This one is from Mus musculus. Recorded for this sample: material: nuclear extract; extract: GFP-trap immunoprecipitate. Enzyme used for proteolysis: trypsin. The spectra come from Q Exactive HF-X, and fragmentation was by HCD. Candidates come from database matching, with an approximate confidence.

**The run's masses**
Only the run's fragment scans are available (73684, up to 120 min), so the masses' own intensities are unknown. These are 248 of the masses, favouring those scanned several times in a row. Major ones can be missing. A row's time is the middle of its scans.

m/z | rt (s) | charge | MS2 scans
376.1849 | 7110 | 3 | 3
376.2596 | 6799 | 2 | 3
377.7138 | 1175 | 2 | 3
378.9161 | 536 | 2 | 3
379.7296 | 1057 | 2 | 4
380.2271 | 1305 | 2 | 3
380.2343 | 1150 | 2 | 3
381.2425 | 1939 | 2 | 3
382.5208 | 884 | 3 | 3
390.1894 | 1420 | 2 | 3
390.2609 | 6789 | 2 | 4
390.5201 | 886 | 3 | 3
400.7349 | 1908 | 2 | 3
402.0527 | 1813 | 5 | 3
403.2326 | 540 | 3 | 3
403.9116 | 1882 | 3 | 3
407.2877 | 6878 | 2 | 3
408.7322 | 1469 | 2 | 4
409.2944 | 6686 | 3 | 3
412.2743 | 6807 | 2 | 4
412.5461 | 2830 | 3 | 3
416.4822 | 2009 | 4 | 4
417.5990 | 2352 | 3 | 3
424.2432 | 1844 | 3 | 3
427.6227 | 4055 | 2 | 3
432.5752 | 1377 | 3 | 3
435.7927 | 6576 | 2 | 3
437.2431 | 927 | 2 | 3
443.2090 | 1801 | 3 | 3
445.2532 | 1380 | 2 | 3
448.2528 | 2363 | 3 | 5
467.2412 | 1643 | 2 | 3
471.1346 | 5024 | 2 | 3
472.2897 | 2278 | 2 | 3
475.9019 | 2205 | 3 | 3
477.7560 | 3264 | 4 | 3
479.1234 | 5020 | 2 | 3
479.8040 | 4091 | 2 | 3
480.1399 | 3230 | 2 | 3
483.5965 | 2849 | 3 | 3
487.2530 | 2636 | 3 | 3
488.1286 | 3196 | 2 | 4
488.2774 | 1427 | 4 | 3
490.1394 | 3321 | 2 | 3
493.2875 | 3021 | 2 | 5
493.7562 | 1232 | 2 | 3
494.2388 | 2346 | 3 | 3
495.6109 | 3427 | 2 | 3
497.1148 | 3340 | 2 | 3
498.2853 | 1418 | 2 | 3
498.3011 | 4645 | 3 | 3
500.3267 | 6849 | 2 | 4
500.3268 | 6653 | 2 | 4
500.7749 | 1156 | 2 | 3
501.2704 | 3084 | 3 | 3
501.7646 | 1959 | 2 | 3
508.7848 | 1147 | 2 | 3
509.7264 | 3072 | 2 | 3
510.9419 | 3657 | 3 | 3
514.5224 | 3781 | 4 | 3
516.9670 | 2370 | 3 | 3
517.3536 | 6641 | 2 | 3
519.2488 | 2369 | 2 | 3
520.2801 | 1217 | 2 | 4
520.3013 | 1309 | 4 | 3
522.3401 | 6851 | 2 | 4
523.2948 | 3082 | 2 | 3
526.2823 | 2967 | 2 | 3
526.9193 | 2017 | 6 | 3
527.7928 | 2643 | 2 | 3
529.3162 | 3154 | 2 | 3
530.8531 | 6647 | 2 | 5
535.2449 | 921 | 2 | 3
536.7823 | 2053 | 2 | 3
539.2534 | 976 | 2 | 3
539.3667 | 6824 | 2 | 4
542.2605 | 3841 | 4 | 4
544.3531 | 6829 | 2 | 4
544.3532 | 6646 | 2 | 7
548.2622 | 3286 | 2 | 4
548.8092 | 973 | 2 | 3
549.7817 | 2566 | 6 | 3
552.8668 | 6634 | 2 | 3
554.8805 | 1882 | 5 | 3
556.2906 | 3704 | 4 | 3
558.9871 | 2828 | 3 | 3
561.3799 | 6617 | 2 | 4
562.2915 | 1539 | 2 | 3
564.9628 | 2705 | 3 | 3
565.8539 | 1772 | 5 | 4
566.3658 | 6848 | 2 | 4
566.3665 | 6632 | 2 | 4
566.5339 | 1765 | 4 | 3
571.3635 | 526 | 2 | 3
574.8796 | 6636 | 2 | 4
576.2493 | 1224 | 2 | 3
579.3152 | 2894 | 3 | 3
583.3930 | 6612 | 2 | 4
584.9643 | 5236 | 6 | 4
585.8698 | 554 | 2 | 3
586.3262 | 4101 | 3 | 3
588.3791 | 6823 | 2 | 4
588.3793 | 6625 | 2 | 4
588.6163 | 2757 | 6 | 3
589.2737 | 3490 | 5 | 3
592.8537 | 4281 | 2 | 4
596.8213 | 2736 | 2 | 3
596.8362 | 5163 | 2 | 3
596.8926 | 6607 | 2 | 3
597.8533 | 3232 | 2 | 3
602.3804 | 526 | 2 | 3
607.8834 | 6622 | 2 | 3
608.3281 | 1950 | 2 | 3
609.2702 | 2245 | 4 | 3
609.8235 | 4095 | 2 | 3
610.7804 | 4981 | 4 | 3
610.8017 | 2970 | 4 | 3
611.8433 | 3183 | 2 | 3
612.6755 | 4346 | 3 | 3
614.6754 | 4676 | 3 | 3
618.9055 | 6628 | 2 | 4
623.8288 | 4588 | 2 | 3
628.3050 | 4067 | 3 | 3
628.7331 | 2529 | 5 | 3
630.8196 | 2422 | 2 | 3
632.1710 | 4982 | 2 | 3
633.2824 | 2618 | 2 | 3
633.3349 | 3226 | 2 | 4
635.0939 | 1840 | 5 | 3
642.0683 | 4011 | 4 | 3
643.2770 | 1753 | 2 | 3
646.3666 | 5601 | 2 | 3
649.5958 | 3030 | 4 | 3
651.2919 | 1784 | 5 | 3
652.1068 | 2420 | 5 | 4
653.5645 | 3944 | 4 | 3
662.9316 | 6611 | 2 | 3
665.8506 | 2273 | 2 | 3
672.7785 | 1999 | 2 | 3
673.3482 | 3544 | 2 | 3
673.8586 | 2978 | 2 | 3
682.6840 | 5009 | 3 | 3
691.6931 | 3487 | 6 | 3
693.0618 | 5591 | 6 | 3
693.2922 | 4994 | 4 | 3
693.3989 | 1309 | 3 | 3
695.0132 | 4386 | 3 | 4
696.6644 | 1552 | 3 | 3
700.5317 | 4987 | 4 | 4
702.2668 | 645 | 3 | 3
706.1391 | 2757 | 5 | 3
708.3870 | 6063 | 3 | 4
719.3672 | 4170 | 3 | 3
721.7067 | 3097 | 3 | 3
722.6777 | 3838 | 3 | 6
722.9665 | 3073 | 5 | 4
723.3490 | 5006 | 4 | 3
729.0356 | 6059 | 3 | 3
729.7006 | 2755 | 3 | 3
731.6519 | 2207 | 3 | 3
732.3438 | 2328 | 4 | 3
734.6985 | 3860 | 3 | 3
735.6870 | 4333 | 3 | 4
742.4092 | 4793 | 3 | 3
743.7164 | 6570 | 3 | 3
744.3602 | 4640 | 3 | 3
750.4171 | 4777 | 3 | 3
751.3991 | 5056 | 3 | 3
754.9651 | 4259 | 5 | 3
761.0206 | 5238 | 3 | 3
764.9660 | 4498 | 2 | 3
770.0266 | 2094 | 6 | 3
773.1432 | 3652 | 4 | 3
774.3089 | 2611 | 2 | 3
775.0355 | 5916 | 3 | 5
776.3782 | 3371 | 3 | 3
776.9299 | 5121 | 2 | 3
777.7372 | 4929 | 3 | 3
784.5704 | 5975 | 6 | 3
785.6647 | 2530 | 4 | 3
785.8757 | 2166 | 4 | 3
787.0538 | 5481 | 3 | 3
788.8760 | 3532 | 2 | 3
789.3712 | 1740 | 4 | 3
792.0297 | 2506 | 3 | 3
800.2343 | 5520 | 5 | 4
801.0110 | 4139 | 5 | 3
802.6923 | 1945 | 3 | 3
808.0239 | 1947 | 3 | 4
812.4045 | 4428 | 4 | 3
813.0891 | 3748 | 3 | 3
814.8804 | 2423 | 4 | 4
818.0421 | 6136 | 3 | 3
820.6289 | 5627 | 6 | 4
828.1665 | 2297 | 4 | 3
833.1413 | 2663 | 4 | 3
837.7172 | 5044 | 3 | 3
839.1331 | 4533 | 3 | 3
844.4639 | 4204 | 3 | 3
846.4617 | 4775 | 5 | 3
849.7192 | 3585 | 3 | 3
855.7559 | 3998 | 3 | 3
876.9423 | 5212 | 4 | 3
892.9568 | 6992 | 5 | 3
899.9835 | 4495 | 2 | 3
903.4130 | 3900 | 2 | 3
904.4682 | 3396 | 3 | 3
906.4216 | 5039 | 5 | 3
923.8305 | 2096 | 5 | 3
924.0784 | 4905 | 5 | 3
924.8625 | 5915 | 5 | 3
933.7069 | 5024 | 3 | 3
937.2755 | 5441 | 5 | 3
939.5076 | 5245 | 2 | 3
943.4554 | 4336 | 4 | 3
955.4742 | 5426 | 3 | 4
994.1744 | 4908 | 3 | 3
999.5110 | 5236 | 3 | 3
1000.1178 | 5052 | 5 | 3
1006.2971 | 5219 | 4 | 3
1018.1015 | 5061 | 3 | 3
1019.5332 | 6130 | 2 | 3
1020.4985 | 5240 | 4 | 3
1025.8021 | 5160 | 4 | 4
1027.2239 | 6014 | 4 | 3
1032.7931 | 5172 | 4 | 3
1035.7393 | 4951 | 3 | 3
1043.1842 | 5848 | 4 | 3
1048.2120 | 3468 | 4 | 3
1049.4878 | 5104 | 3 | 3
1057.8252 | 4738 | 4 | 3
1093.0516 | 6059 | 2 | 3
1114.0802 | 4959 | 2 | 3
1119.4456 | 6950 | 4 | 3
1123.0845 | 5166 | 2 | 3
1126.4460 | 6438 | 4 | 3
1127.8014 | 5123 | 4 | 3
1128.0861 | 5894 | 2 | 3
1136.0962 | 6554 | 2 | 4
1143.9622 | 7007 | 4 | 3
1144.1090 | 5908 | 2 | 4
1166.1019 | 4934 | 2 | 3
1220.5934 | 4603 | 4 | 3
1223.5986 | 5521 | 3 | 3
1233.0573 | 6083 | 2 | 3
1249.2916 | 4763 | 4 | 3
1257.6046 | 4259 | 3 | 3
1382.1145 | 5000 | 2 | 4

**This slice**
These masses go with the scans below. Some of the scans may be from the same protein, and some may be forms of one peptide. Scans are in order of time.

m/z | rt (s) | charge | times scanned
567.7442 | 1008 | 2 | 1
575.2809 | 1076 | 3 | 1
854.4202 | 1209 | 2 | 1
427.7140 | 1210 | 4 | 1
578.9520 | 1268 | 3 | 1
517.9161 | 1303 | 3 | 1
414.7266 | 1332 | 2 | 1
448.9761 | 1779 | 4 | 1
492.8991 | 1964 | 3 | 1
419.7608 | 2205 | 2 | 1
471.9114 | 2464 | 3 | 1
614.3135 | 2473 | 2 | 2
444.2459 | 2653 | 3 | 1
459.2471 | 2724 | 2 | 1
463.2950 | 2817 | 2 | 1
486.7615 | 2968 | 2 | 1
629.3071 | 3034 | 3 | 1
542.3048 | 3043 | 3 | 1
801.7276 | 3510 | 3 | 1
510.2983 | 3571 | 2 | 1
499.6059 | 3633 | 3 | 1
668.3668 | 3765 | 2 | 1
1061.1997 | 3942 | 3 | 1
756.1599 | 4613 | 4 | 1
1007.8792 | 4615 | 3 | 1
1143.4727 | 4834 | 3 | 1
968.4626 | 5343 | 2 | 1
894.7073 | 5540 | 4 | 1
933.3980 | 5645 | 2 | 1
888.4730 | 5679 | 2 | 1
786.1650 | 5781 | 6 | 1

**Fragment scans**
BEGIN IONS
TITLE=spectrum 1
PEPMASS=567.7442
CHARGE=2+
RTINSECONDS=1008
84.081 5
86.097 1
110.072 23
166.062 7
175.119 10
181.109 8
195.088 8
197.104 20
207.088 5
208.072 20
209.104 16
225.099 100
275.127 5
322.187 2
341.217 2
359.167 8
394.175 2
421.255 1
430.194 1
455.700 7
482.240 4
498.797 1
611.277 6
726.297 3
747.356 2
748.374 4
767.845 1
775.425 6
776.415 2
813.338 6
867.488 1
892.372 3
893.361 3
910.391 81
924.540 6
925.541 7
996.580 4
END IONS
Peak identities:
* 175.119 = y1 +R
* 482.240 = y4 +SGY
* 611.277 = y5 +E
* 813.338 = y7 +SD
* 910.391 = y8 +P
* 455.700 = y8²⁺
* 225.099 = b2 +SH
* 893.361 = y8-NH3
* 207.088 = b2-H2O
* 197.104 = a2
* 110.072 = immonium H
Candidate peptides: {"SHPSDESGYR": 0.99}

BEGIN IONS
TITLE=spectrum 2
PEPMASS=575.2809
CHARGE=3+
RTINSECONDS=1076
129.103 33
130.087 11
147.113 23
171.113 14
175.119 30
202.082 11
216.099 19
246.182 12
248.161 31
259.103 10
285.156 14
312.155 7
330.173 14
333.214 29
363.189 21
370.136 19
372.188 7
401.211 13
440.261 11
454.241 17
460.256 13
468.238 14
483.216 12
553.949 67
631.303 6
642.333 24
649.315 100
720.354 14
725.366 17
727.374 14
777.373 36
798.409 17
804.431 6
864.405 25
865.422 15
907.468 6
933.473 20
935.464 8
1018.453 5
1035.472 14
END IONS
Peak identities:
* 175.119 = y1 +R
* 642.333 = y6
* 727.374 = b6
* 798.409 = b7 +A
* 935.464 = b8 +H
* 468.238 = b8²⁺
* 401.211 = y4-NH3
* 725.366 = y7-CH4SO
* 553.949 = prec-CH4SO³⁺
Candidate peptides: {"RALEQEAHM(+15.99)HSTAAR": 0.90}
Another precursor seems to contribute: LGNSGAPSSSSGK/2 at m/z 574.78, with y1 147.113, b2 171.113, b3 285.156, b4 372.188, y7 649.315, y8 720.354, y9 777.373, y10 864.405, y12 1035.472

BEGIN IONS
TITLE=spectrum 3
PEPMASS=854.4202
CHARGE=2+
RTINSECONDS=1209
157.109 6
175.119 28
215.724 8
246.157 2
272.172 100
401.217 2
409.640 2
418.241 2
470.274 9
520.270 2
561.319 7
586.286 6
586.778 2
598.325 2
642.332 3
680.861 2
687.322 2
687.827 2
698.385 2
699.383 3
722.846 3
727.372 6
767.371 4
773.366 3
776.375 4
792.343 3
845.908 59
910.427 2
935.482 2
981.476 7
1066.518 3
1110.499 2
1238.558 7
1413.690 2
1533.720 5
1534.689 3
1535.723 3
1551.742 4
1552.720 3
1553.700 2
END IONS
Compared with scan 2, this peptide measures about 16.00 Da lighter. The peaks in common include scan 2's b6, b8, y1 and y6.
Peak identities:
* 175.119 = y1 +R
* 246.157 = y2 +A
* 418.241 = y4 +TA
* 642.332 = y6 +HS
* 773.366 = y7 +M
* 910.427 = y8 +H
* 981.476 = y9 +A
* 1110.499 = y10 +E
* 1238.558 = y11 +Q
* 1551.742 = y14 +ALE
* 776.375 = y14²⁺
* 470.274 = b4
* 598.325 = b5 +Q
* 727.372 = b6 +E
* 935.482 = b8 +AH
* 1066.518 = b9 +M
* 1533.720 = b14
* 767.371 = b14²⁺
* 157.109 = y1-H2O
* 401.217 = y4-NH3
* 1534.689 = y14-NH3
* 687.322 = b12-H2O²⁺
* 687.827 = b12-NH3²⁺
* 722.846 = b13-H2O²⁺
* 699.383 = a6
* 845.908 = prec-NH3²⁺
Candidate peptides: {"RALEQEAHMHSTAAR": 0.99}

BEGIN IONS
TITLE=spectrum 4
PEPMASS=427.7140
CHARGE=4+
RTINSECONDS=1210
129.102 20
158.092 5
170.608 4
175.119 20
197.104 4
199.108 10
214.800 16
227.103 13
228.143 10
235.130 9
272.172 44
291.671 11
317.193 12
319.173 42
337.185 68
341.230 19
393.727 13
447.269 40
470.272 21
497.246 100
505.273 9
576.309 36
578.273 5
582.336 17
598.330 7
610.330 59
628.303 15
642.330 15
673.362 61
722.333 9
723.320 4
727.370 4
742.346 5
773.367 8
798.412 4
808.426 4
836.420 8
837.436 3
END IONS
Same neutral mass as scan 3, in a different charge state and at about the same time. Recurring here: scan 3's b4, b5, b6, y1, y6 and y7.
Peak identities:
* 175.119 = y1 +R
* 317.193 = y3 +AA
* 505.273 = y5 +ST
* 642.330 = y6 +H
* 773.367 = y7 +M
* 228.143 = b2 +RA
* 341.230 = b3 +L
* 470.272 = b4 +E
* 598.330 = b5 +Q
* 727.370 = b6 +E
* 798.412 = b7 +A
* 158.092 = y1-NH3
Candidate peptides: {"RALEQEAHMHSTAAR": 0.99}
Another precursor seems to contribute: GRGPELPEKGSR/3 at m/z 428.23, with y3 319.173, y4 447.269, b5 497.246, y5 576.309, b6 610.330, y6 673.362, b8 836.420

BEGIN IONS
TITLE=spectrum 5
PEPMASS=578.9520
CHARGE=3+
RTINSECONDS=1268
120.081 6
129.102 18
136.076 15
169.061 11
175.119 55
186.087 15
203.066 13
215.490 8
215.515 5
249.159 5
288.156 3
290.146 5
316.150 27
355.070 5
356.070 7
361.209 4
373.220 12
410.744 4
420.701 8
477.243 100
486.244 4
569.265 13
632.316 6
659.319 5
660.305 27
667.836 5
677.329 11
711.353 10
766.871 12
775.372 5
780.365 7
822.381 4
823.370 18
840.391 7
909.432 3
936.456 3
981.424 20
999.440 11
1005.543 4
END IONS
Peak identities:
* 175.119 = y1 +R
* 373.220 = y3 +PT
* 1005.543 = y8
* 632.316 = y10²⁺ +EE
* 667.836 = y11²⁺ +A
* 711.353 = y12²⁺ +S
* 775.372 = y13²⁺ +Q
* 186.087 = b2 +GQ
* 659.319 = y11-NH3²⁺
* 766.871 = y13-NH3²⁺
* 169.061 = b2-NH3
* 120.081 = immonium F
Candidate peptides: {"GQQSAEEDNFKKPTR": 0.99}

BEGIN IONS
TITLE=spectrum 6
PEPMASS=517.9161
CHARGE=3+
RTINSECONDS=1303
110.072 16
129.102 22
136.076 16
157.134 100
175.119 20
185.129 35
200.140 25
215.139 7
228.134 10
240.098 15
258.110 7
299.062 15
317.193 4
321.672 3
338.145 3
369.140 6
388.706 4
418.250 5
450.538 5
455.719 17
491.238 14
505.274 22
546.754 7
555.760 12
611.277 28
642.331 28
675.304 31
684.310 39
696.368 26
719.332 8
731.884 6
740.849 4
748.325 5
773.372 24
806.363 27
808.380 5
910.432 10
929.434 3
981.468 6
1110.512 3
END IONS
Relative to scan 3, the neutral mass is about 156.10 Da lighter. Shared peaks include that scan's y1, y6, y7, y8, y9 and y10.
Peak identities:
* 175.119 = y1 +R
* 317.193 = y3 +AA
* 505.274 = y5 +ST
* 642.331 = y6 +H
* 321.672 = y6²⁺
* 773.372 = y7 +M
* 910.432 = y8 +H
* 455.719 = y8²⁺
* 981.468 = y9 +A
* 491.238 = y9²⁺
* 1110.512 = y10 +E
* 555.760 = y10²⁺
* 684.310 = y12²⁺ +EQ
* 740.849 = y13²⁺ +L
* 185.129 = b2 +AL
* 546.754 = y10-H2O²⁺
* 611.277 = y11-NH3²⁺
* 675.304 = y12-H2O²⁺
* 157.134 = a2
* 240.098 = int. EQ-H2O
* 258.110 = int. EQ
* 338.145 = int. EAH
* 110.072 = immonium H
Candidate peptides: {"ALEQEAHMHSTAAR": 0.99}

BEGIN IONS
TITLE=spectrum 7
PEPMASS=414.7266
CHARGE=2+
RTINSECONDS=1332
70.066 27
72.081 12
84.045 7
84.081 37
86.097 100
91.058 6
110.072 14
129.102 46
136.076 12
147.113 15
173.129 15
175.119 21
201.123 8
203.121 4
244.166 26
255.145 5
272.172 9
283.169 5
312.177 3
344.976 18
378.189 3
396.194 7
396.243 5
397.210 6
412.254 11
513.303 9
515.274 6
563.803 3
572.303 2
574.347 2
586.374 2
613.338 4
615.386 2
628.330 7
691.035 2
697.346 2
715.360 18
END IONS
Peak identities:
* 147.113 = y1 +K
* 244.166 = y2 +P
* 412.254 = y4 +PA
* 513.303 = y5 +T
* 628.330 = y6 +D
* 715.360 = y7 +S
* 201.123 = b2 +LS
* 129.102 = y1-H2O
* 697.346 = y7-H2O
* 173.129 = a2
* 70.066 = immonium P
* 84.081 = immonium K-NH3
* 86.097 = immonium L/I
Candidate peptides: {"LSDTPAPK": 0.99}

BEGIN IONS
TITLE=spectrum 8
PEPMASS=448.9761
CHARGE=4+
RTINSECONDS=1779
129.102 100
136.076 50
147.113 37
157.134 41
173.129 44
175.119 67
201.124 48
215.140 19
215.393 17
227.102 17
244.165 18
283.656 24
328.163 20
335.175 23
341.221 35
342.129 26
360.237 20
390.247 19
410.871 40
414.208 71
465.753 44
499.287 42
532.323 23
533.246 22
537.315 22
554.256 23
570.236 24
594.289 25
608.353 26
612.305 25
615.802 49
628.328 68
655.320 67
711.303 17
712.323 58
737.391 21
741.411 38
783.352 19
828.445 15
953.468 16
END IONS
Peak identities:
* 175.119 = y1 +R
* 390.247 = y3 +KS
* 537.315 = y4 +F
* 608.353 = y5 +A
* 737.391 = y6 +E
* 953.468 = y8 +SE
* 414.208 = b4
* 612.305 = b6 +PT
* 533.246 = y9-NH3²⁺
Candidate peptides: {"ARADPTVESEEAFKSR": 0.99}

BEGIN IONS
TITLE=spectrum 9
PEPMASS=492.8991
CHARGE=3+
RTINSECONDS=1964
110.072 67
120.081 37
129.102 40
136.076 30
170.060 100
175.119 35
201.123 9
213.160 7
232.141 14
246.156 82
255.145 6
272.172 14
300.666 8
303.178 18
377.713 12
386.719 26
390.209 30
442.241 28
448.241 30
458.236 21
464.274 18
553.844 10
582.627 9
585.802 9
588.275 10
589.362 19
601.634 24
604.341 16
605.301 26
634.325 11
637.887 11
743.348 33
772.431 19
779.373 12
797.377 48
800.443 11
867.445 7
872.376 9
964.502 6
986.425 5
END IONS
Peak identities:
* 175.119 = y1 +R
* 232.141 = y2 +G
* 303.178 = y3 +A
* 390.209 = y4 +S
* 605.301 = y6 +NT
* 442.241 = b4
* 743.348 = b6 +WD
* 986.425 = b8 +EN
* 588.275 = y6-NH3
Candidate peptides: {"GRLDWDENTSAGR": 0.99}

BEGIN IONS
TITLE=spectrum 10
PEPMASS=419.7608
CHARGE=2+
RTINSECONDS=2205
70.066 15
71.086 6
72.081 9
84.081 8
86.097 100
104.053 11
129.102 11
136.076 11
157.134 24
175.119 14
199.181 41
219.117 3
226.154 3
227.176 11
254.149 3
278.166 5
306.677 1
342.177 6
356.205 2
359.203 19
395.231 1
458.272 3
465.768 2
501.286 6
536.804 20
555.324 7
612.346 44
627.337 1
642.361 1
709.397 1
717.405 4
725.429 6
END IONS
Peak identities:
* 175.119 = y1 +R
* 359.203 = y3 +PS
* 458.272 = y4 +V
* 555.324 = y5 +P
* 278.166 = y5²⁺
* 612.346 = y6 +G
* 306.677 = y6²⁺
* 725.429 = y7 +L
* 227.176 = b2 +IL
* 342.177 = y3-NH3
* 199.181 = a2
* 254.149 = int. GPV
* 70.066 = immonium P
* 72.081 = immonium V
* 86.097 = immonium L/I
Candidate peptides: {"ILGPVPSR": 0.99}

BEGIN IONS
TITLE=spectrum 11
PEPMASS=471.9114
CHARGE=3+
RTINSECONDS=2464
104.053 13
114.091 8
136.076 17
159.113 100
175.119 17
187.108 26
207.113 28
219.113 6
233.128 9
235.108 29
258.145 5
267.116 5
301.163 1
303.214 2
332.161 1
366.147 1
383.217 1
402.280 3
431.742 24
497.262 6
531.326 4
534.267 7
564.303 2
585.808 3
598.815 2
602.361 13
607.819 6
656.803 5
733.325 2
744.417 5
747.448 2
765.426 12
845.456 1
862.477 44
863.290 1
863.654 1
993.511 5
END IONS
Peak identities:
* 175.119 = y1 +R
* 303.214 = y2 +K
* 402.280 = y3 +V
* 531.326 = y4 +E
* 602.361 = y5 +A
* 765.426 = y6 +Y
* 383.217 = y6²⁺
* 862.477 = y7 +P
* 431.742 = y7²⁺
* 993.511 = y8 +M
* 497.262 = y8²⁺
* 187.108 = b2 +SV
* 258.145 = b3 +A
* 845.456 = y7-NH3
* 159.113 = a2
* 207.113 = int. AY-CO
* 235.108 = int. AY
* 332.161 = int. PYA
* 366.147 = int. AYM
* 104.053 = immonium M
* 136.076 = immonium Y
Candidate peptides: {"SVAYMPYAEVKR": 0.99}

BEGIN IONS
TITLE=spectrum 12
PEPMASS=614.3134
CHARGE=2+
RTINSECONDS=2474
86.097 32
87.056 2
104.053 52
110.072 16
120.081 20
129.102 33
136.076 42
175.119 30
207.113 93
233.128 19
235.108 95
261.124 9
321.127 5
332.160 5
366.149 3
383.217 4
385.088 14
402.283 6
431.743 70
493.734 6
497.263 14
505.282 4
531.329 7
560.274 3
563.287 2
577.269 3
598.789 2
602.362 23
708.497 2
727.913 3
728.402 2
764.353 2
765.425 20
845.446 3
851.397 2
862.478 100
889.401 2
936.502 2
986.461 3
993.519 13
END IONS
Relative to scan 11, this peptide measures about 186.10 Da lighter. The peaks in common include scan 11's y4, y5, y6, y6²⁺, y7, y7²⁺, y8 and y8²⁺.
Peak identities:
* 175.119 = y1 +R
* 402.283 = y3 +VK
* 531.329 = y4 +E
* 602.362 = y5 +A
* 765.425 = y6 +Y
* 383.217 = y6²⁺
* 862.478 = y7 +P
* 431.743 = y7²⁺
* 993.519 = y8 +M
* 497.263 = y8²⁺
* 235.108 = b2 +AY
* 366.149 = b3 +M
* 845.446 = y7-NH3
* 207.113 = a2
* 233.128 = int. PY-CO
* 261.124 = int. PY
* 332.160 = int. PYA
* 560.274 = int. PYAEV
* 104.053 = immonium M
* 136.076 = immonium Y
Candidate peptides: {"AYMPYAEVKR": 0.99}

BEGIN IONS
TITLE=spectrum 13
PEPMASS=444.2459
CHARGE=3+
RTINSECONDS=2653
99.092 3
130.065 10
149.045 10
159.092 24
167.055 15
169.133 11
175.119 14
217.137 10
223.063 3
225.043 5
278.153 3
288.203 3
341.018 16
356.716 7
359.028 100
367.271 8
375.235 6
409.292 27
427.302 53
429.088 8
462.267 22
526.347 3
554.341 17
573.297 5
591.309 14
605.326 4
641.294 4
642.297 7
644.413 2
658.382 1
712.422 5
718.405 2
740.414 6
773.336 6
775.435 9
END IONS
Peak identities:
* 175.119 = y1 +R
* 288.203 = y2 +L
* 375.235 = y3 +S
* 462.267 = y4 +S
* 591.309 = y5 +E
* 554.341 = b6
* 740.414 = b7 +W
* 573.297 = y5-H2O
* 526.347 = a6
* 712.422 = a7
* 159.092 = immonium W
Candidate peptides: {"LRGGLGWESSLR": 0.99}

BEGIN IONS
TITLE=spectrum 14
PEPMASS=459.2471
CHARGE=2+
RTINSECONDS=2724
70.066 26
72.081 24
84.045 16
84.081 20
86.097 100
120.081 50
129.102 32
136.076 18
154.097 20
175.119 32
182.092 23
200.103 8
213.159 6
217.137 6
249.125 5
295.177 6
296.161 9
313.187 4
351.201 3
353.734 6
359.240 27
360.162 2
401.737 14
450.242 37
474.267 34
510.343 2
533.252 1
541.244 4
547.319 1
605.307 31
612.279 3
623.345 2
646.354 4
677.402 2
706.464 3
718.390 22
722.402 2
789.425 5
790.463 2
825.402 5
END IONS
Peak identities:
* 175.119 = y1 +R
* 359.240 = y3 +AI
* 474.267 = y4 +D
* 605.307 = y5 +M
* 718.390 = y6 +L
* 789.425 = y7 +A
* 200.103 = b2 +QA
* 313.187 = b3 +L
* 182.092 = b2-H2O
* 295.177 = b3-H2O
* 296.161 = b3-NH3
* 541.244 = b5-H2O
* 612.279 = b6-H2O
* 450.242 = prec-H2O²⁺
* 84.045 = immonium Q-NH3
* 86.097 = immonium L/I
Candidate peptides: {"QALMDAIR": 0.99}

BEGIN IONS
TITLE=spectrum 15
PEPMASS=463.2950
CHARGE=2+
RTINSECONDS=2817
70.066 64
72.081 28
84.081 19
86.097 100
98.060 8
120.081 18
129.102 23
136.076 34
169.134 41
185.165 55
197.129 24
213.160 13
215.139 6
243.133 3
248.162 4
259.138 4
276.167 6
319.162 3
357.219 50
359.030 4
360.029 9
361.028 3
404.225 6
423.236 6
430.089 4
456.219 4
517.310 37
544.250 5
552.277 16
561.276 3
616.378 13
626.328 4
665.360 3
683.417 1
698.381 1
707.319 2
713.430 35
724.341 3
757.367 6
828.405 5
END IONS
Peak identities:
* 276.167 = y2 +TR
* 404.225 = y3 +Q
* 517.310 = y4 +L
* 616.378 = y5 +V
* 713.430 = y6 +P
* 357.219 = y6²⁺
* 213.160 = b2 +VI
* 259.138 = y2-NH3
* 185.165 = a2
* 169.134 = int. PV-CO
* 197.129 = int. PV
* 70.066 = immonium P
* 72.081 = immonium V
* 86.097 = immonium L/I
Candidate peptides: {"VIPVLQTR": 0.99}

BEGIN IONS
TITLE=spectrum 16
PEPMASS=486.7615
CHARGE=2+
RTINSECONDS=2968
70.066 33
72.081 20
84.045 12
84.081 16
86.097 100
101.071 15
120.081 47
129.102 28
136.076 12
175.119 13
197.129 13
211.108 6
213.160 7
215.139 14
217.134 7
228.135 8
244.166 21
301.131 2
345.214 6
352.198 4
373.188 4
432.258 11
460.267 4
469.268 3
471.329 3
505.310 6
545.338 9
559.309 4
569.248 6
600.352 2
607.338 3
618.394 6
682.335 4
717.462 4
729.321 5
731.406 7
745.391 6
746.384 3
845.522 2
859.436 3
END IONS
Peak identities:
* 244.166 = y2 +PK
* 345.214 = y3 +T
* 559.309 = y5 +DV
* 745.391 = y6 +W
* 859.436 = y7 +N
* 228.135 = b2 +LN
* 129.102 = y1-H2O
* 211.108 = b2-NH3
* 301.131 = int. NW
* 70.066 = immonium P
* 72.081 = immonium V
* 84.081 = immonium K-NH3
* 86.097 = immonium L/I
Candidate peptides: {"LNWDVTPK": 0.99}

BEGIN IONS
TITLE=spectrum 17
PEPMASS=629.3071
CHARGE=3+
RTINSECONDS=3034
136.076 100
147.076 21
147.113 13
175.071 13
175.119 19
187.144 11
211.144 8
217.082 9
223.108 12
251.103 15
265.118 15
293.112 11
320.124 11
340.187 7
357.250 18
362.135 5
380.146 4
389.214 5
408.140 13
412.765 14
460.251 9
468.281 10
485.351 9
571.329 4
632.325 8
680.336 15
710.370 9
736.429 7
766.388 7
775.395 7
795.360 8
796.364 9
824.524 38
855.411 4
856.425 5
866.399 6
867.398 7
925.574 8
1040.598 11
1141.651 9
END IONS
Peak identities:
* 147.113 = y1 +K
* 357.250 = y3 +PL
* 824.524 = y7
* 412.765 = y7²⁺
* 925.574 = y8 +T
* 1040.598 = y9 +D
* 1141.651 = y10 +T
* 571.329 = y10²⁺
* 710.370 = y12²⁺ +DY
* 856.425 = y14²⁺ +YE
* 175.071 = b2 +SS
* 320.124 = b3-H2O
* 147.076 = a2
* 211.144 = int. PL
* 217.082 = int. TD
* 223.108 = int. SY-CO
* 251.103 = int. SY
* 265.118 = int. YT
* 293.112 = int. YE
* 340.187 = int. PLE
* 362.135 = int. SYE-H2O
* 380.146 = int. SYE
* 408.140 = int. YED
* 468.281 = int. PLEK
* 136.076 = immonium Y
Candidate peptides: {"SSYEDYTDTPLEKPLK": 0.99}

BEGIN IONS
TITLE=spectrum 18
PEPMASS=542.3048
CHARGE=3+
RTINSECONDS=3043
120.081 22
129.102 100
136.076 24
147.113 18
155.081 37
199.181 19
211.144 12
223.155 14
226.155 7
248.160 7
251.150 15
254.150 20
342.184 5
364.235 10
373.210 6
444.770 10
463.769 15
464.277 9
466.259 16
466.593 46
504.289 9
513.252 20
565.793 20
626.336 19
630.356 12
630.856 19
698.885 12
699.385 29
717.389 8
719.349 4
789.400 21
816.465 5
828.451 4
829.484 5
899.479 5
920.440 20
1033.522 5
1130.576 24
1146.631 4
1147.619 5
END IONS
Peak identities:
* 513.252 = y4
* 626.336 = y5 +L
* 789.400 = y6 +Y
* 920.440 = y7 +M
* 1033.522 = y8 +I
* 1130.576 = y9 +P
* 565.793 = y9²⁺
* 717.389 = b13-NH3²⁺
* 254.150 = int. PGV
* 342.184 = int. PIM
* 136.076 = immonium Y
Candidate peptides: {"KIPGVPIMYLSNHR": 0.90}

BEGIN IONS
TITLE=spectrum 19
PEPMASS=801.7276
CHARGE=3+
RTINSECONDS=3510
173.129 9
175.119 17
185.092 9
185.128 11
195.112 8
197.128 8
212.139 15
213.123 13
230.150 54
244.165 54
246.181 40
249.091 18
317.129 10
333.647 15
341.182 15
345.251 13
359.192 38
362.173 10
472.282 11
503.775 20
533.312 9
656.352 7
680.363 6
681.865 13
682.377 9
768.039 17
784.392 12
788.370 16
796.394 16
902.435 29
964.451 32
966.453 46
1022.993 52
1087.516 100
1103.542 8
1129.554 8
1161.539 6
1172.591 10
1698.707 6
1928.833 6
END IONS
Peak identities:
* 246.181 = y2 +VK
* 345.251 = y3 +V
* 173.129 = y3²⁺
* 533.312 = y5 +GM
* 788.370 = y13²⁺
* 966.453 = y16²⁺ +EQV
* 1022.993 = y17²⁺ +I
* 1087.516 = y18²⁺ +E
* 230.150 = b2 +TK
* 359.192 = b3 +E
* 472.282 = b4 +I
* 964.451 = b16²⁺
* 212.139 = b2-H2O
* 213.123 = b2-NH3
* 341.182 = b3-H2O
Candidate peptides: {"TKEIEQVYRQDCETFGMVVK": 0.90}

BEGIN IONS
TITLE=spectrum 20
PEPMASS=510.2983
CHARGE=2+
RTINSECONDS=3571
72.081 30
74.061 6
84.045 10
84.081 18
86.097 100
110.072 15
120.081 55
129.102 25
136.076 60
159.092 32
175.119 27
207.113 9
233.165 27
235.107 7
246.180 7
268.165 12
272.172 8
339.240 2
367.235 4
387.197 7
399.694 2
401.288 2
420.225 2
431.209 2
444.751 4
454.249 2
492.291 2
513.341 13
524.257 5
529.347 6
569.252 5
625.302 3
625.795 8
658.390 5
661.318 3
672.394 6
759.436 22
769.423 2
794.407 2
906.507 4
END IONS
Peak identities:
* 175.119 = y1 +R
* 401.288 = y3 +LL
* 529.347 = y4 +Q
* 658.390 = y5 +E
* 759.436 = y6 +T
* 906.507 = y7 +F
* 444.751 = y7-H2O²⁺
* 233.165 = a2
* 74.061 = immonium T
* 84.045 = immonium E-H2O
* 86.097 = immonium L/I
* 120.081 = immonium F
Candidate peptides: {"LFTEQLLR": 0.99}

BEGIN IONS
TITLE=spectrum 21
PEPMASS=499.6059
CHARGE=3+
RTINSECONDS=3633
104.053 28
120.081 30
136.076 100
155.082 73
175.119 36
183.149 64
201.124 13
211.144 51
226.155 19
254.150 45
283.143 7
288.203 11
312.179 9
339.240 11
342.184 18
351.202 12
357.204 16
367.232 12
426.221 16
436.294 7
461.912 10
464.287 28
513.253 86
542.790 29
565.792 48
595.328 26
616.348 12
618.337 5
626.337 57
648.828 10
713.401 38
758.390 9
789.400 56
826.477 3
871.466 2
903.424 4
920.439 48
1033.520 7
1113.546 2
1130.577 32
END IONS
Compared with scan 18, this peptide measures about 128.10 Da lighter. Recurring here: that scan's y4, y5, y6, y7, y8, y9 and y9²⁺.
Peak identities:
* 175.119 = y1 +R
* 312.179 = y2 +H
* 426.221 = y3 +N
* 513.253 = y4 +S
* 626.337 = y5 +L
* 789.400 = y6 +Y
* 920.439 = y7 +M
* 1033.520 = y8 +I
* 1130.577 = y9 +P
* 565.792 = y9²⁺
* 461.912 = y12³⁺ +PGV
* 211.144 = b2 +IP
* 367.232 = b4 +GV
* 464.287 = b5 +P
* 871.466 = b8 +IMY
* 1113.546 = y9-NH3
* 183.149 = a2
* 339.240 = a4
* 436.294 = a5
* 155.082 = int. PG
* 201.124 = int. LS
* 254.150 = int. PGV
* 342.184 = int. PIM
* 351.202 = int. PGVP
* 595.328 = int. PGVPIM
* 104.053 = immonium M
* 136.076 = immonium Y
Candidate peptides: {"IPGVPIMYLSNHR": 0.99}

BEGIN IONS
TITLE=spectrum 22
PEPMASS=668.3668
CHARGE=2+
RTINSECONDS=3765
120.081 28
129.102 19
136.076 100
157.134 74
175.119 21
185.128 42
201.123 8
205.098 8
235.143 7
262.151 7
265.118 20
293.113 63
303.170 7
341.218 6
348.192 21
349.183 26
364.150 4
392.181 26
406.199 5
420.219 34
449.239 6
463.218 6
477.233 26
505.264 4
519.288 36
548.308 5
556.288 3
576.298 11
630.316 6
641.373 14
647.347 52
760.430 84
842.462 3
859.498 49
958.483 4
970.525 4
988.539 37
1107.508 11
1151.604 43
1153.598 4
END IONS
Peak identities:
* 175.119 = y1 +R
* 262.151 = y2 +S
* 349.183 = y3 +S
* 420.219 = y4 +A
* 519.288 = y5 +V
* 647.347 = y6 +Q
* 760.430 = y7 +L
* 859.498 = y8 +V
* 988.539 = y9 +E
* 1151.604 = y10 +Y
* 185.128 = b2 +AI
* 348.192 = b3 +Y
* 477.233 = b4 +E
* 576.298 = b5 +V
* 630.316 = y6-NH3
* 970.525 = b9-NH3
* 157.134 = a2
* 449.239 = a4
* 548.308 = a5
* 265.118 = int. YE-CO
* 293.113 = int. YE
* 341.218 = int. VLQ
* 392.181 = int. YEV
* 406.199 = int. IYE
* 505.264 = int. IYEV
* 136.076 = immonium Y
Candidate peptides: {"AIYEVLQVASSR": 0.99}

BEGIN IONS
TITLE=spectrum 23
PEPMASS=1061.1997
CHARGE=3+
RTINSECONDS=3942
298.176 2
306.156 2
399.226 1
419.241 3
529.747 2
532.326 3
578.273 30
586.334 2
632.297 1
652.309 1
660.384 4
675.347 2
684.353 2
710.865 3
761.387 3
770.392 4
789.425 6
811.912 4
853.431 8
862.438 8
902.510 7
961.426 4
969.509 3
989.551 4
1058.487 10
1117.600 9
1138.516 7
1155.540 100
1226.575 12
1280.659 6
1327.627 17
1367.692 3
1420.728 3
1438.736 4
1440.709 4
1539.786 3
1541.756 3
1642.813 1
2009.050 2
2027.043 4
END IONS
Peak identities:
* 632.297 = y6
* 961.426 = y10
* 1058.487 = y11 +P
* 529.747 = y11²⁺
* 1155.540 = y12 +P
* 578.273 = y12²⁺
* 1226.575 = y13 +A
* 1327.627 = y14 +T
* 1440.709 = y15 +I
* 1541.756 = y16 +T
* 1642.813 = y17 +T
* 306.156 = b3 +PAH
* 419.241 = b4 +I
* 532.326 = b5 +L
* 660.384 = b6 +Q
* 789.425 = b7 +E
* 902.510 = b8 +I
* 989.551 = b9 +S
* 1117.600 = b11 +GA
* 1280.659 = b12 +Y
* 1367.692 = b13 +S
* 684.353 = b13²⁺
* 1438.736 = b14 +A
* 1539.786 = b15 +T
* 770.392 = b15²⁺
* 2027.043 = b20
* 1138.516 = y12-NH3
* 675.347 = b13-H2O²⁺
* 1420.728 = b14-H2O
* 710.865 = b14-H2O²⁺
* 761.387 = b15-H2O²⁺
* 811.912 = b16-H2O²⁺
* 862.438 = b17-H2O²⁺
* 969.509 = b19-H2O²⁺
* 2009.050 = b20-H2O
Candidate peptides: {"PAHILQEISGAYSATTTITAPPSGGQQNGGEK": 0.99}

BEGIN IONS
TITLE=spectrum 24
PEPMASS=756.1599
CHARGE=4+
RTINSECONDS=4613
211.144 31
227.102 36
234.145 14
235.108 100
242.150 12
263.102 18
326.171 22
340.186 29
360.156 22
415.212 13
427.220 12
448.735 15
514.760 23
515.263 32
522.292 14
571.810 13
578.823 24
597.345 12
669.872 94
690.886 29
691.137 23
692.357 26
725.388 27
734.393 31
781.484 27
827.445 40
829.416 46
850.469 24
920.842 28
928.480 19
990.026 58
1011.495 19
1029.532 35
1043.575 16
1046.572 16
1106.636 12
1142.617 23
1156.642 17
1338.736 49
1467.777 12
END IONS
Peak identities:
* 234.145 = y2 +SK
* 692.357 = y6
* 829.416 = y7 +H
* 415.212 = y7²⁺
* 928.480 = y8 +V
* 1029.532 = y9 +T
* 1142.617 = y10 +L
* 571.810 = y10²⁺
* 1338.736 = y12 +PV
* 669.872 = y12²⁺
* 1467.777 = y13 +E
* 734.393 = y13²⁺
* 827.445 = y15²⁺ +SV
* 990.026 = y18²⁺ +PEV
* 1046.572 = y19²⁺ +L
* 850.469 = y23³⁺
* 263.102 = b2 +DF
* 360.156 = b3 +P
* 1043.575 = b9
* 522.292 = b9²⁺
* 725.388 = y13-H2O²⁺
* 235.108 = a2
* 211.144 = int. PL
* 227.102 = int. PE
* 326.171 = int. PEV
* 340.186 = int. PLE
* 427.220 = int. PLES
Candidate peptides: {"DFPLESIKLPEVSVEPVLTVHSENKSK": 0.99}

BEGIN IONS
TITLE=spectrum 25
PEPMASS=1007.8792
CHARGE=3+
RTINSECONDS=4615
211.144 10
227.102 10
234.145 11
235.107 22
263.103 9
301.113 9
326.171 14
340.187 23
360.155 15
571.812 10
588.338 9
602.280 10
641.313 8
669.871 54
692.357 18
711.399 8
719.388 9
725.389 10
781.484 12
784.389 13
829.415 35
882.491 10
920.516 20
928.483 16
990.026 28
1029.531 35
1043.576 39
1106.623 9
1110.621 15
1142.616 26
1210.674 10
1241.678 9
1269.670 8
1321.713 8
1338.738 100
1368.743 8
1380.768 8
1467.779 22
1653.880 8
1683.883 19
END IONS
Same neutral mass as scan 24, in a different charge state and at about the same time. The peaks in common include that scan's y8, y9, y10, y10²⁺, y12, y12²⁺, y13 and y18²⁺.
Peak identities:
* 234.145 = y2 +SK
* 692.357 = y6
* 829.415 = y7 +H
* 928.483 = y8 +V
* 1029.531 = y9 +T
* 1142.616 = y10 +L
* 571.812 = y10²⁺
* 1241.678 = y11 +V
* 1338.738 = y12 +P
* 669.871 = y12²⁺
* 1467.779 = y13 +E
* 1653.880 = y15 +SV
* 990.026 = y18²⁺ +PEV
* 1110.621 = y20²⁺ +KL
* 1210.674 = y22²⁺ +SI
* 920.516 = y25³⁺ +PLE
* 263.103 = b2 +DF
* 360.155 = b3 +P
* 602.280 = b5 +LE
* 1043.576 = b9
* 1269.670 = b11 +PE
* 1368.743 = b12 +V
* 1683.883 = b15 +SVE
* 1321.713 = y12-NH3
* 725.389 = y13-H2O²⁺
* 784.389 = b7-H2O
* 719.388 = b13-H2O²⁺
* 235.107 = a2
* 211.144 = int. PL
* 227.102 = int. PE
* 326.171 = int. PEV
* 340.187 = int. PLE
* 641.313 = int. PEVSVE
Candidate peptides: {"DFPLESIKLPEVSVEPVLTVHSENKSK": 0.99}

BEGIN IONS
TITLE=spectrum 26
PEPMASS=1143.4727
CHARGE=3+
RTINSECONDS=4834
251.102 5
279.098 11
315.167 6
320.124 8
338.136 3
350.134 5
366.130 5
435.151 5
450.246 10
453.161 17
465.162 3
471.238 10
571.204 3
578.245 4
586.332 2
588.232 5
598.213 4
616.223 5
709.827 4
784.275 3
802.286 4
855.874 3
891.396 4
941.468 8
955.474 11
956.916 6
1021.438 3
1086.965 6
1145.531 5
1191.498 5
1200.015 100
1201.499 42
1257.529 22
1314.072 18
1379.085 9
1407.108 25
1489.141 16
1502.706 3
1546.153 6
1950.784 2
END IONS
Peak identities:
* 450.246 = y3 +QFR
* 955.474 = y7
* 709.827 = y11²⁺
* 855.874 = y13²⁺ +YE
* 891.396 = y14²⁺ +A
* 956.916 = y15²⁺ +M
* 1021.438 = y16²⁺ +E
* 1086.965 = y17²⁺ +M
* 1200.015 = y19²⁺ +PE
* 1257.529 = y20²⁺ +D
* 1314.072 = y21²⁺ +L
* 1407.108 = y23²⁺ +GE
* 1546.153 = y25²⁺ +DY
* 338.136 = b3 +SSY
* 453.161 = b4 +D
* 616.223 = b5 +Y
* 802.286 = b7 +GE
* 1191.498 = y19-NH3²⁺
* 320.124 = b3-H2O
* 435.151 = b4-H2O
* 598.213 = b5-H2O
* 784.275 = b7-H2O
* 588.232 = a5
* 251.102 = int. SY
* 279.098 = int. YD
* 350.134 = int. YGE
* 366.130 = int. SYD
* 465.162 = int. DYGE
Candidate peptides: {"SSYDYGELDPEMEMAYEGQYDAYRDQFR": 0.98}

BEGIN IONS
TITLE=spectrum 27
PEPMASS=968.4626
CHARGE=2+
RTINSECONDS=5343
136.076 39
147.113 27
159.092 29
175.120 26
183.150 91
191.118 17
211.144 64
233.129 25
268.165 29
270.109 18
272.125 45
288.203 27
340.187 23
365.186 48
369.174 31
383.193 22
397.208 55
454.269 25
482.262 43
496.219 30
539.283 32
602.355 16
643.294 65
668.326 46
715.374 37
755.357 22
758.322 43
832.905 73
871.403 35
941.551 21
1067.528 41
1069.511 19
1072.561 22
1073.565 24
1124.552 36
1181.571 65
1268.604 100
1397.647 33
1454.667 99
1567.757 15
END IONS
Peak identities:
* 147.113 = y1 +K
* 365.186 = y3 +SM
* 643.294 = y5 +FM
* 758.322 = y6 +D
* 871.403 = y7 +L
* 1067.528 = y9 +PV
* 1124.552 = y10 +G
* 1181.571 = y11 +G
* 1268.604 = y12 +S
* 1397.647 = y13 +E
* 1454.667 = y14 +G
* 1567.757 = y15 +L
* 832.905 = y16²⁺ +P
* 272.125 = b3 +VGD
* 369.174 = b4 +P
* 482.262 = b5 +L
* 539.283 = b6 +G
* 668.326 = b7 +E
* 755.357 = b8 +S
* 454.269 = a5
* 183.150 = int. PL-CO
* 211.144 = int. PL
* 268.165 = int. PLG
* 270.109 = int. GDP
* 383.193 = int. GDPL
* 397.208 = int. PLGE
Candidate peptides: {"VGDPLGESGGPVLDFMSMK": 0.99}

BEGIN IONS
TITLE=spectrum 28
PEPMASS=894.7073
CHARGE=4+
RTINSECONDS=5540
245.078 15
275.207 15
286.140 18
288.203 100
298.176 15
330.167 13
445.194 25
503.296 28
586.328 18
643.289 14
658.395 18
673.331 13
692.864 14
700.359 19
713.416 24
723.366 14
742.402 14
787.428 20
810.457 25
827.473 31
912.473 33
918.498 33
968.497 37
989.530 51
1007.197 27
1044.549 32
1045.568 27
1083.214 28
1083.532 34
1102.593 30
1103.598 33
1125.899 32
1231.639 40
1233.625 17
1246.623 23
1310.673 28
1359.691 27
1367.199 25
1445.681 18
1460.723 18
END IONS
Peak identities:
* 275.207 = y2 +KK
* 658.395 = y5 +HFV
* 918.498 = y7 +ME
* 989.530 = y8 +A
* 1102.593 = y9 +I
* 1231.639 = y10 +E
* 1359.691 = y11 +Q
* 787.428 = y13²⁺ +LT
* 1044.549 = y17²⁺
* 1246.623 = y20²⁺ +QIY
* 1310.673 = y21²⁺ +Q
* 1367.199 = y22²⁺ +I
* 968.497 = y24³⁺ +GL
* 1125.899 = y28³⁺
* 330.167 = b3 +TVE
* 445.194 = b4 +D
* 245.078 = int. ED
* 286.140 = int. LDG
* 1103.598 = y9 13C
Candidate peptides: {"TVEDLDGLIQQIYRDQDLTQEIAMEHFVKK": 0.99}

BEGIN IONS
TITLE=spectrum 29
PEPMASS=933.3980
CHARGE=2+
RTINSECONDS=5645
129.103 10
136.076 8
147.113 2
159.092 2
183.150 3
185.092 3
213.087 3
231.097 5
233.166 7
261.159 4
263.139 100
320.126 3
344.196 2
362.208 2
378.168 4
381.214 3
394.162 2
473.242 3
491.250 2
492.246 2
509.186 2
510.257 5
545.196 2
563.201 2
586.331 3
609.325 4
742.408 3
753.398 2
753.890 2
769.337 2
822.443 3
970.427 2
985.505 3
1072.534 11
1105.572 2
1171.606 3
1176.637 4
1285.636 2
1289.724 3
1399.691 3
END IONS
Peak identities:
* 263.139 = y2 +PF
* 378.168 = y3 +D
* 261.159 = b2 +FI
* 362.208 = b3 +T
* 491.250 = b4 +E
* 769.337 = b6 +YD
* 970.427 = b8 +NS
* 344.196 = b3-H2O
* 473.242 = b4-H2O
* 233.166 = a2
* 185.092 = int. DP-CO
* 213.087 = int. DP
* 231.097 = int. TE
* 320.126 = int. DFG
* 394.162 = int. TEY
* 509.186 = int. TEYD
* 136.076 = immonium Y
Candidate peptides: {"FITEYDNSAQDFGDPF": 0.90}

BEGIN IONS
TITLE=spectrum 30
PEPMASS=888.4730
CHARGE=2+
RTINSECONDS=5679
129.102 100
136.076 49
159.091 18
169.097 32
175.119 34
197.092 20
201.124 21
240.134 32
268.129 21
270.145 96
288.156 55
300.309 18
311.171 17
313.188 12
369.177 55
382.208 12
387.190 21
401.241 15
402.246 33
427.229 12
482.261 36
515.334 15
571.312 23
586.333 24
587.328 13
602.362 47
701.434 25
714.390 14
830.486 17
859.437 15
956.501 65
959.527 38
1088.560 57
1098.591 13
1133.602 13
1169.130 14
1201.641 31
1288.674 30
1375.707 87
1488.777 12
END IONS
Peak identities:
* 175.119 = y1 +R
* 402.246 = y3 +LN
* 515.334 = y4 +I
* 602.362 = y5 +S
* 701.434 = y6 +V
* 959.527 = y8 +EE
* 1088.560 = y9 +E
* 1201.641 = y10 +L
* 1288.674 = y11 +S
* 1375.707 = y12 +S
* 1488.777 = y13 +I
* 288.156 = b3 +SSL
* 401.241 = b4 +I
* 270.145 = b3-H2O
* 201.124 = int. SL
Candidate peptides: {"SSLISSLEEEVSILNR": 0.99}

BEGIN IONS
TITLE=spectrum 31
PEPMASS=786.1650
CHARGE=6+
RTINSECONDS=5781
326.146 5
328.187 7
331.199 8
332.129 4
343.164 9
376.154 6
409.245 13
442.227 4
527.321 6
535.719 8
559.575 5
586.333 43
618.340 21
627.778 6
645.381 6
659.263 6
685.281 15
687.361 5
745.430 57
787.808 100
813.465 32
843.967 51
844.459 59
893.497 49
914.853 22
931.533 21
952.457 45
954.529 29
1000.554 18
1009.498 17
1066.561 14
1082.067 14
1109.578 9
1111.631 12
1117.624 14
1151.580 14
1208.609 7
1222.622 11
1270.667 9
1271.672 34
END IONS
Peak identities: no ion series assigned
Candidate peptides: no reliable match

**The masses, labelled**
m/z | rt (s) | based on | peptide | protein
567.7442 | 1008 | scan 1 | SHPSDESGYR | a variant or close relative of Pphln1
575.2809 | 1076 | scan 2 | RALEQEAHM(+15.99)HSTAAR | Ncor1
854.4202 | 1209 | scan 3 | RALEQEAHMHSTAAR | Ncor1
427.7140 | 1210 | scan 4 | RALEQEAHMHSTAAR | Ncor1
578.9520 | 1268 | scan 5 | GQQSAEEDNFKKPTR | Morf4l2
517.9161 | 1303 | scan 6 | ALEQEAHMHSTAAR | Ncor1
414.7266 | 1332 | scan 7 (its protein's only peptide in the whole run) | LSDTPAPK | Ino80e (rests on one peptide)
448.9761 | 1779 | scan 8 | ARADPTVESEEAFKSR | Morf4l2
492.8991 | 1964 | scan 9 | GRLDWDENTSAGR | Clk2
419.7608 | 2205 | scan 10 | ILGPVPSR | Clk2
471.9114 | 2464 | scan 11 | SVAYMPYAEVKR | Ncor1
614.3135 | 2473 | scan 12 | AYMPYAEVKR | Ncor1
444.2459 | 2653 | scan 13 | LRGGLGWESSLR | Dnmt3a
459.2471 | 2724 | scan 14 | QALMDAIR | Cobl
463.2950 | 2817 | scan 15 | VIPVLQTR | S100pbp
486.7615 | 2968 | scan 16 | LNWDVTPK | Ice2
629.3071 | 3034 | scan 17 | SSYEDYTDTPLEKPLK | Brd9
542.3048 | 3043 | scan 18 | KIPGVPIMYLSNHR | Fcf1
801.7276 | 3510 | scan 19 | TKEIEQVYRQDCETFGMVVK | Pphln1
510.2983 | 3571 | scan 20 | LFTEQLLR | Ice2
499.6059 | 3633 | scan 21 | IPGVPIMYLSNHR | Fcf1
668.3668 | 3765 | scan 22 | AIYEVLQVASSR | Dnmt3a
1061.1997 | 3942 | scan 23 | PAHILQEISGAYSATTTITAPPSGGQQNGGEK | Scd2
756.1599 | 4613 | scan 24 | DFPLESIKLPEVSVEPVLTVHSENKSK | Pnn
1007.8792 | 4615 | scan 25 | DFPLESIKLPEVSVEPVLTVHSENKSK | Pnn
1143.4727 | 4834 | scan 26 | SSYDYGELDPEMEMAYEGQYDAYRDQFR | Akap8l
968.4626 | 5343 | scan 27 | VGDPLGESGGPVLDFMSMK | Brd9
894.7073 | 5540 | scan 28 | TVEDLDGLIQQIYRDQDLTQEIAMEHFVKK | Akap8l
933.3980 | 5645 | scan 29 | FITEYDNSAQDFGDPF | a variant or close relative of Pphln1
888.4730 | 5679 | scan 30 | SSLISSLEEEVSILNR | Numa1
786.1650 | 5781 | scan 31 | unknown | -

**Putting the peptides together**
- Scans 1, 19 and 29: 3 peptides of Periphilin-1 (Pphln1, Q8K2H1) or of its close relatives.
- Scans 2, 3, 4, 6, 11 and 12: 4 peptides of Nuclear receptor co-repressor 1 (Ncor1, Q3UV08). These scans cover residues 611-636 of its 993 residues.
- Scans 5 and 8: 2 peptides of Mortality factor 4-like protein 2 (Morf4l2, Q9R0Q4). These scans cover residues 12-26 and 103-118 of its 288 residues.
- Scans 9 and 10: 2 peptides of dual-specificity kinase (Clk2, A0ABA7IXA3). These scans cover residues 410-417 and 431-443 of its 514 residues.
- Scans 13 and 22: 2 peptides of DNA (cytosine-5)-methyltransferase 3A (Dnmt3a, O88508). These scans cover residues 166-177 and 364-375 of its 908 residues.
- Scans 16 and 20: 2 peptides of Little elongation complex subunit 2 (Ice2, Q3UZ18). These scans cover residues 12-19 and 169-176 of its 988 residues.
- Scans 17 and 27: 2 peptides of Bromodomain-containing protein 9 (Brd9, Q3UQU0). These scans cover residues 14-29 and 474-492 of its 596 residues.
- Scans 18 and 21: 2 peptides of rRNA-processing protein FCF1 homolog (Fcf1, Q9CTH6). These scans cover residues 170-183 of its 198 residues.
- Scans 26 and 28: 2 peptides of A-kinase anchor protein 8-like (Akap8l, Q9R0L7). These scans cover residues 143-170 and 450-479 of its 642 residues.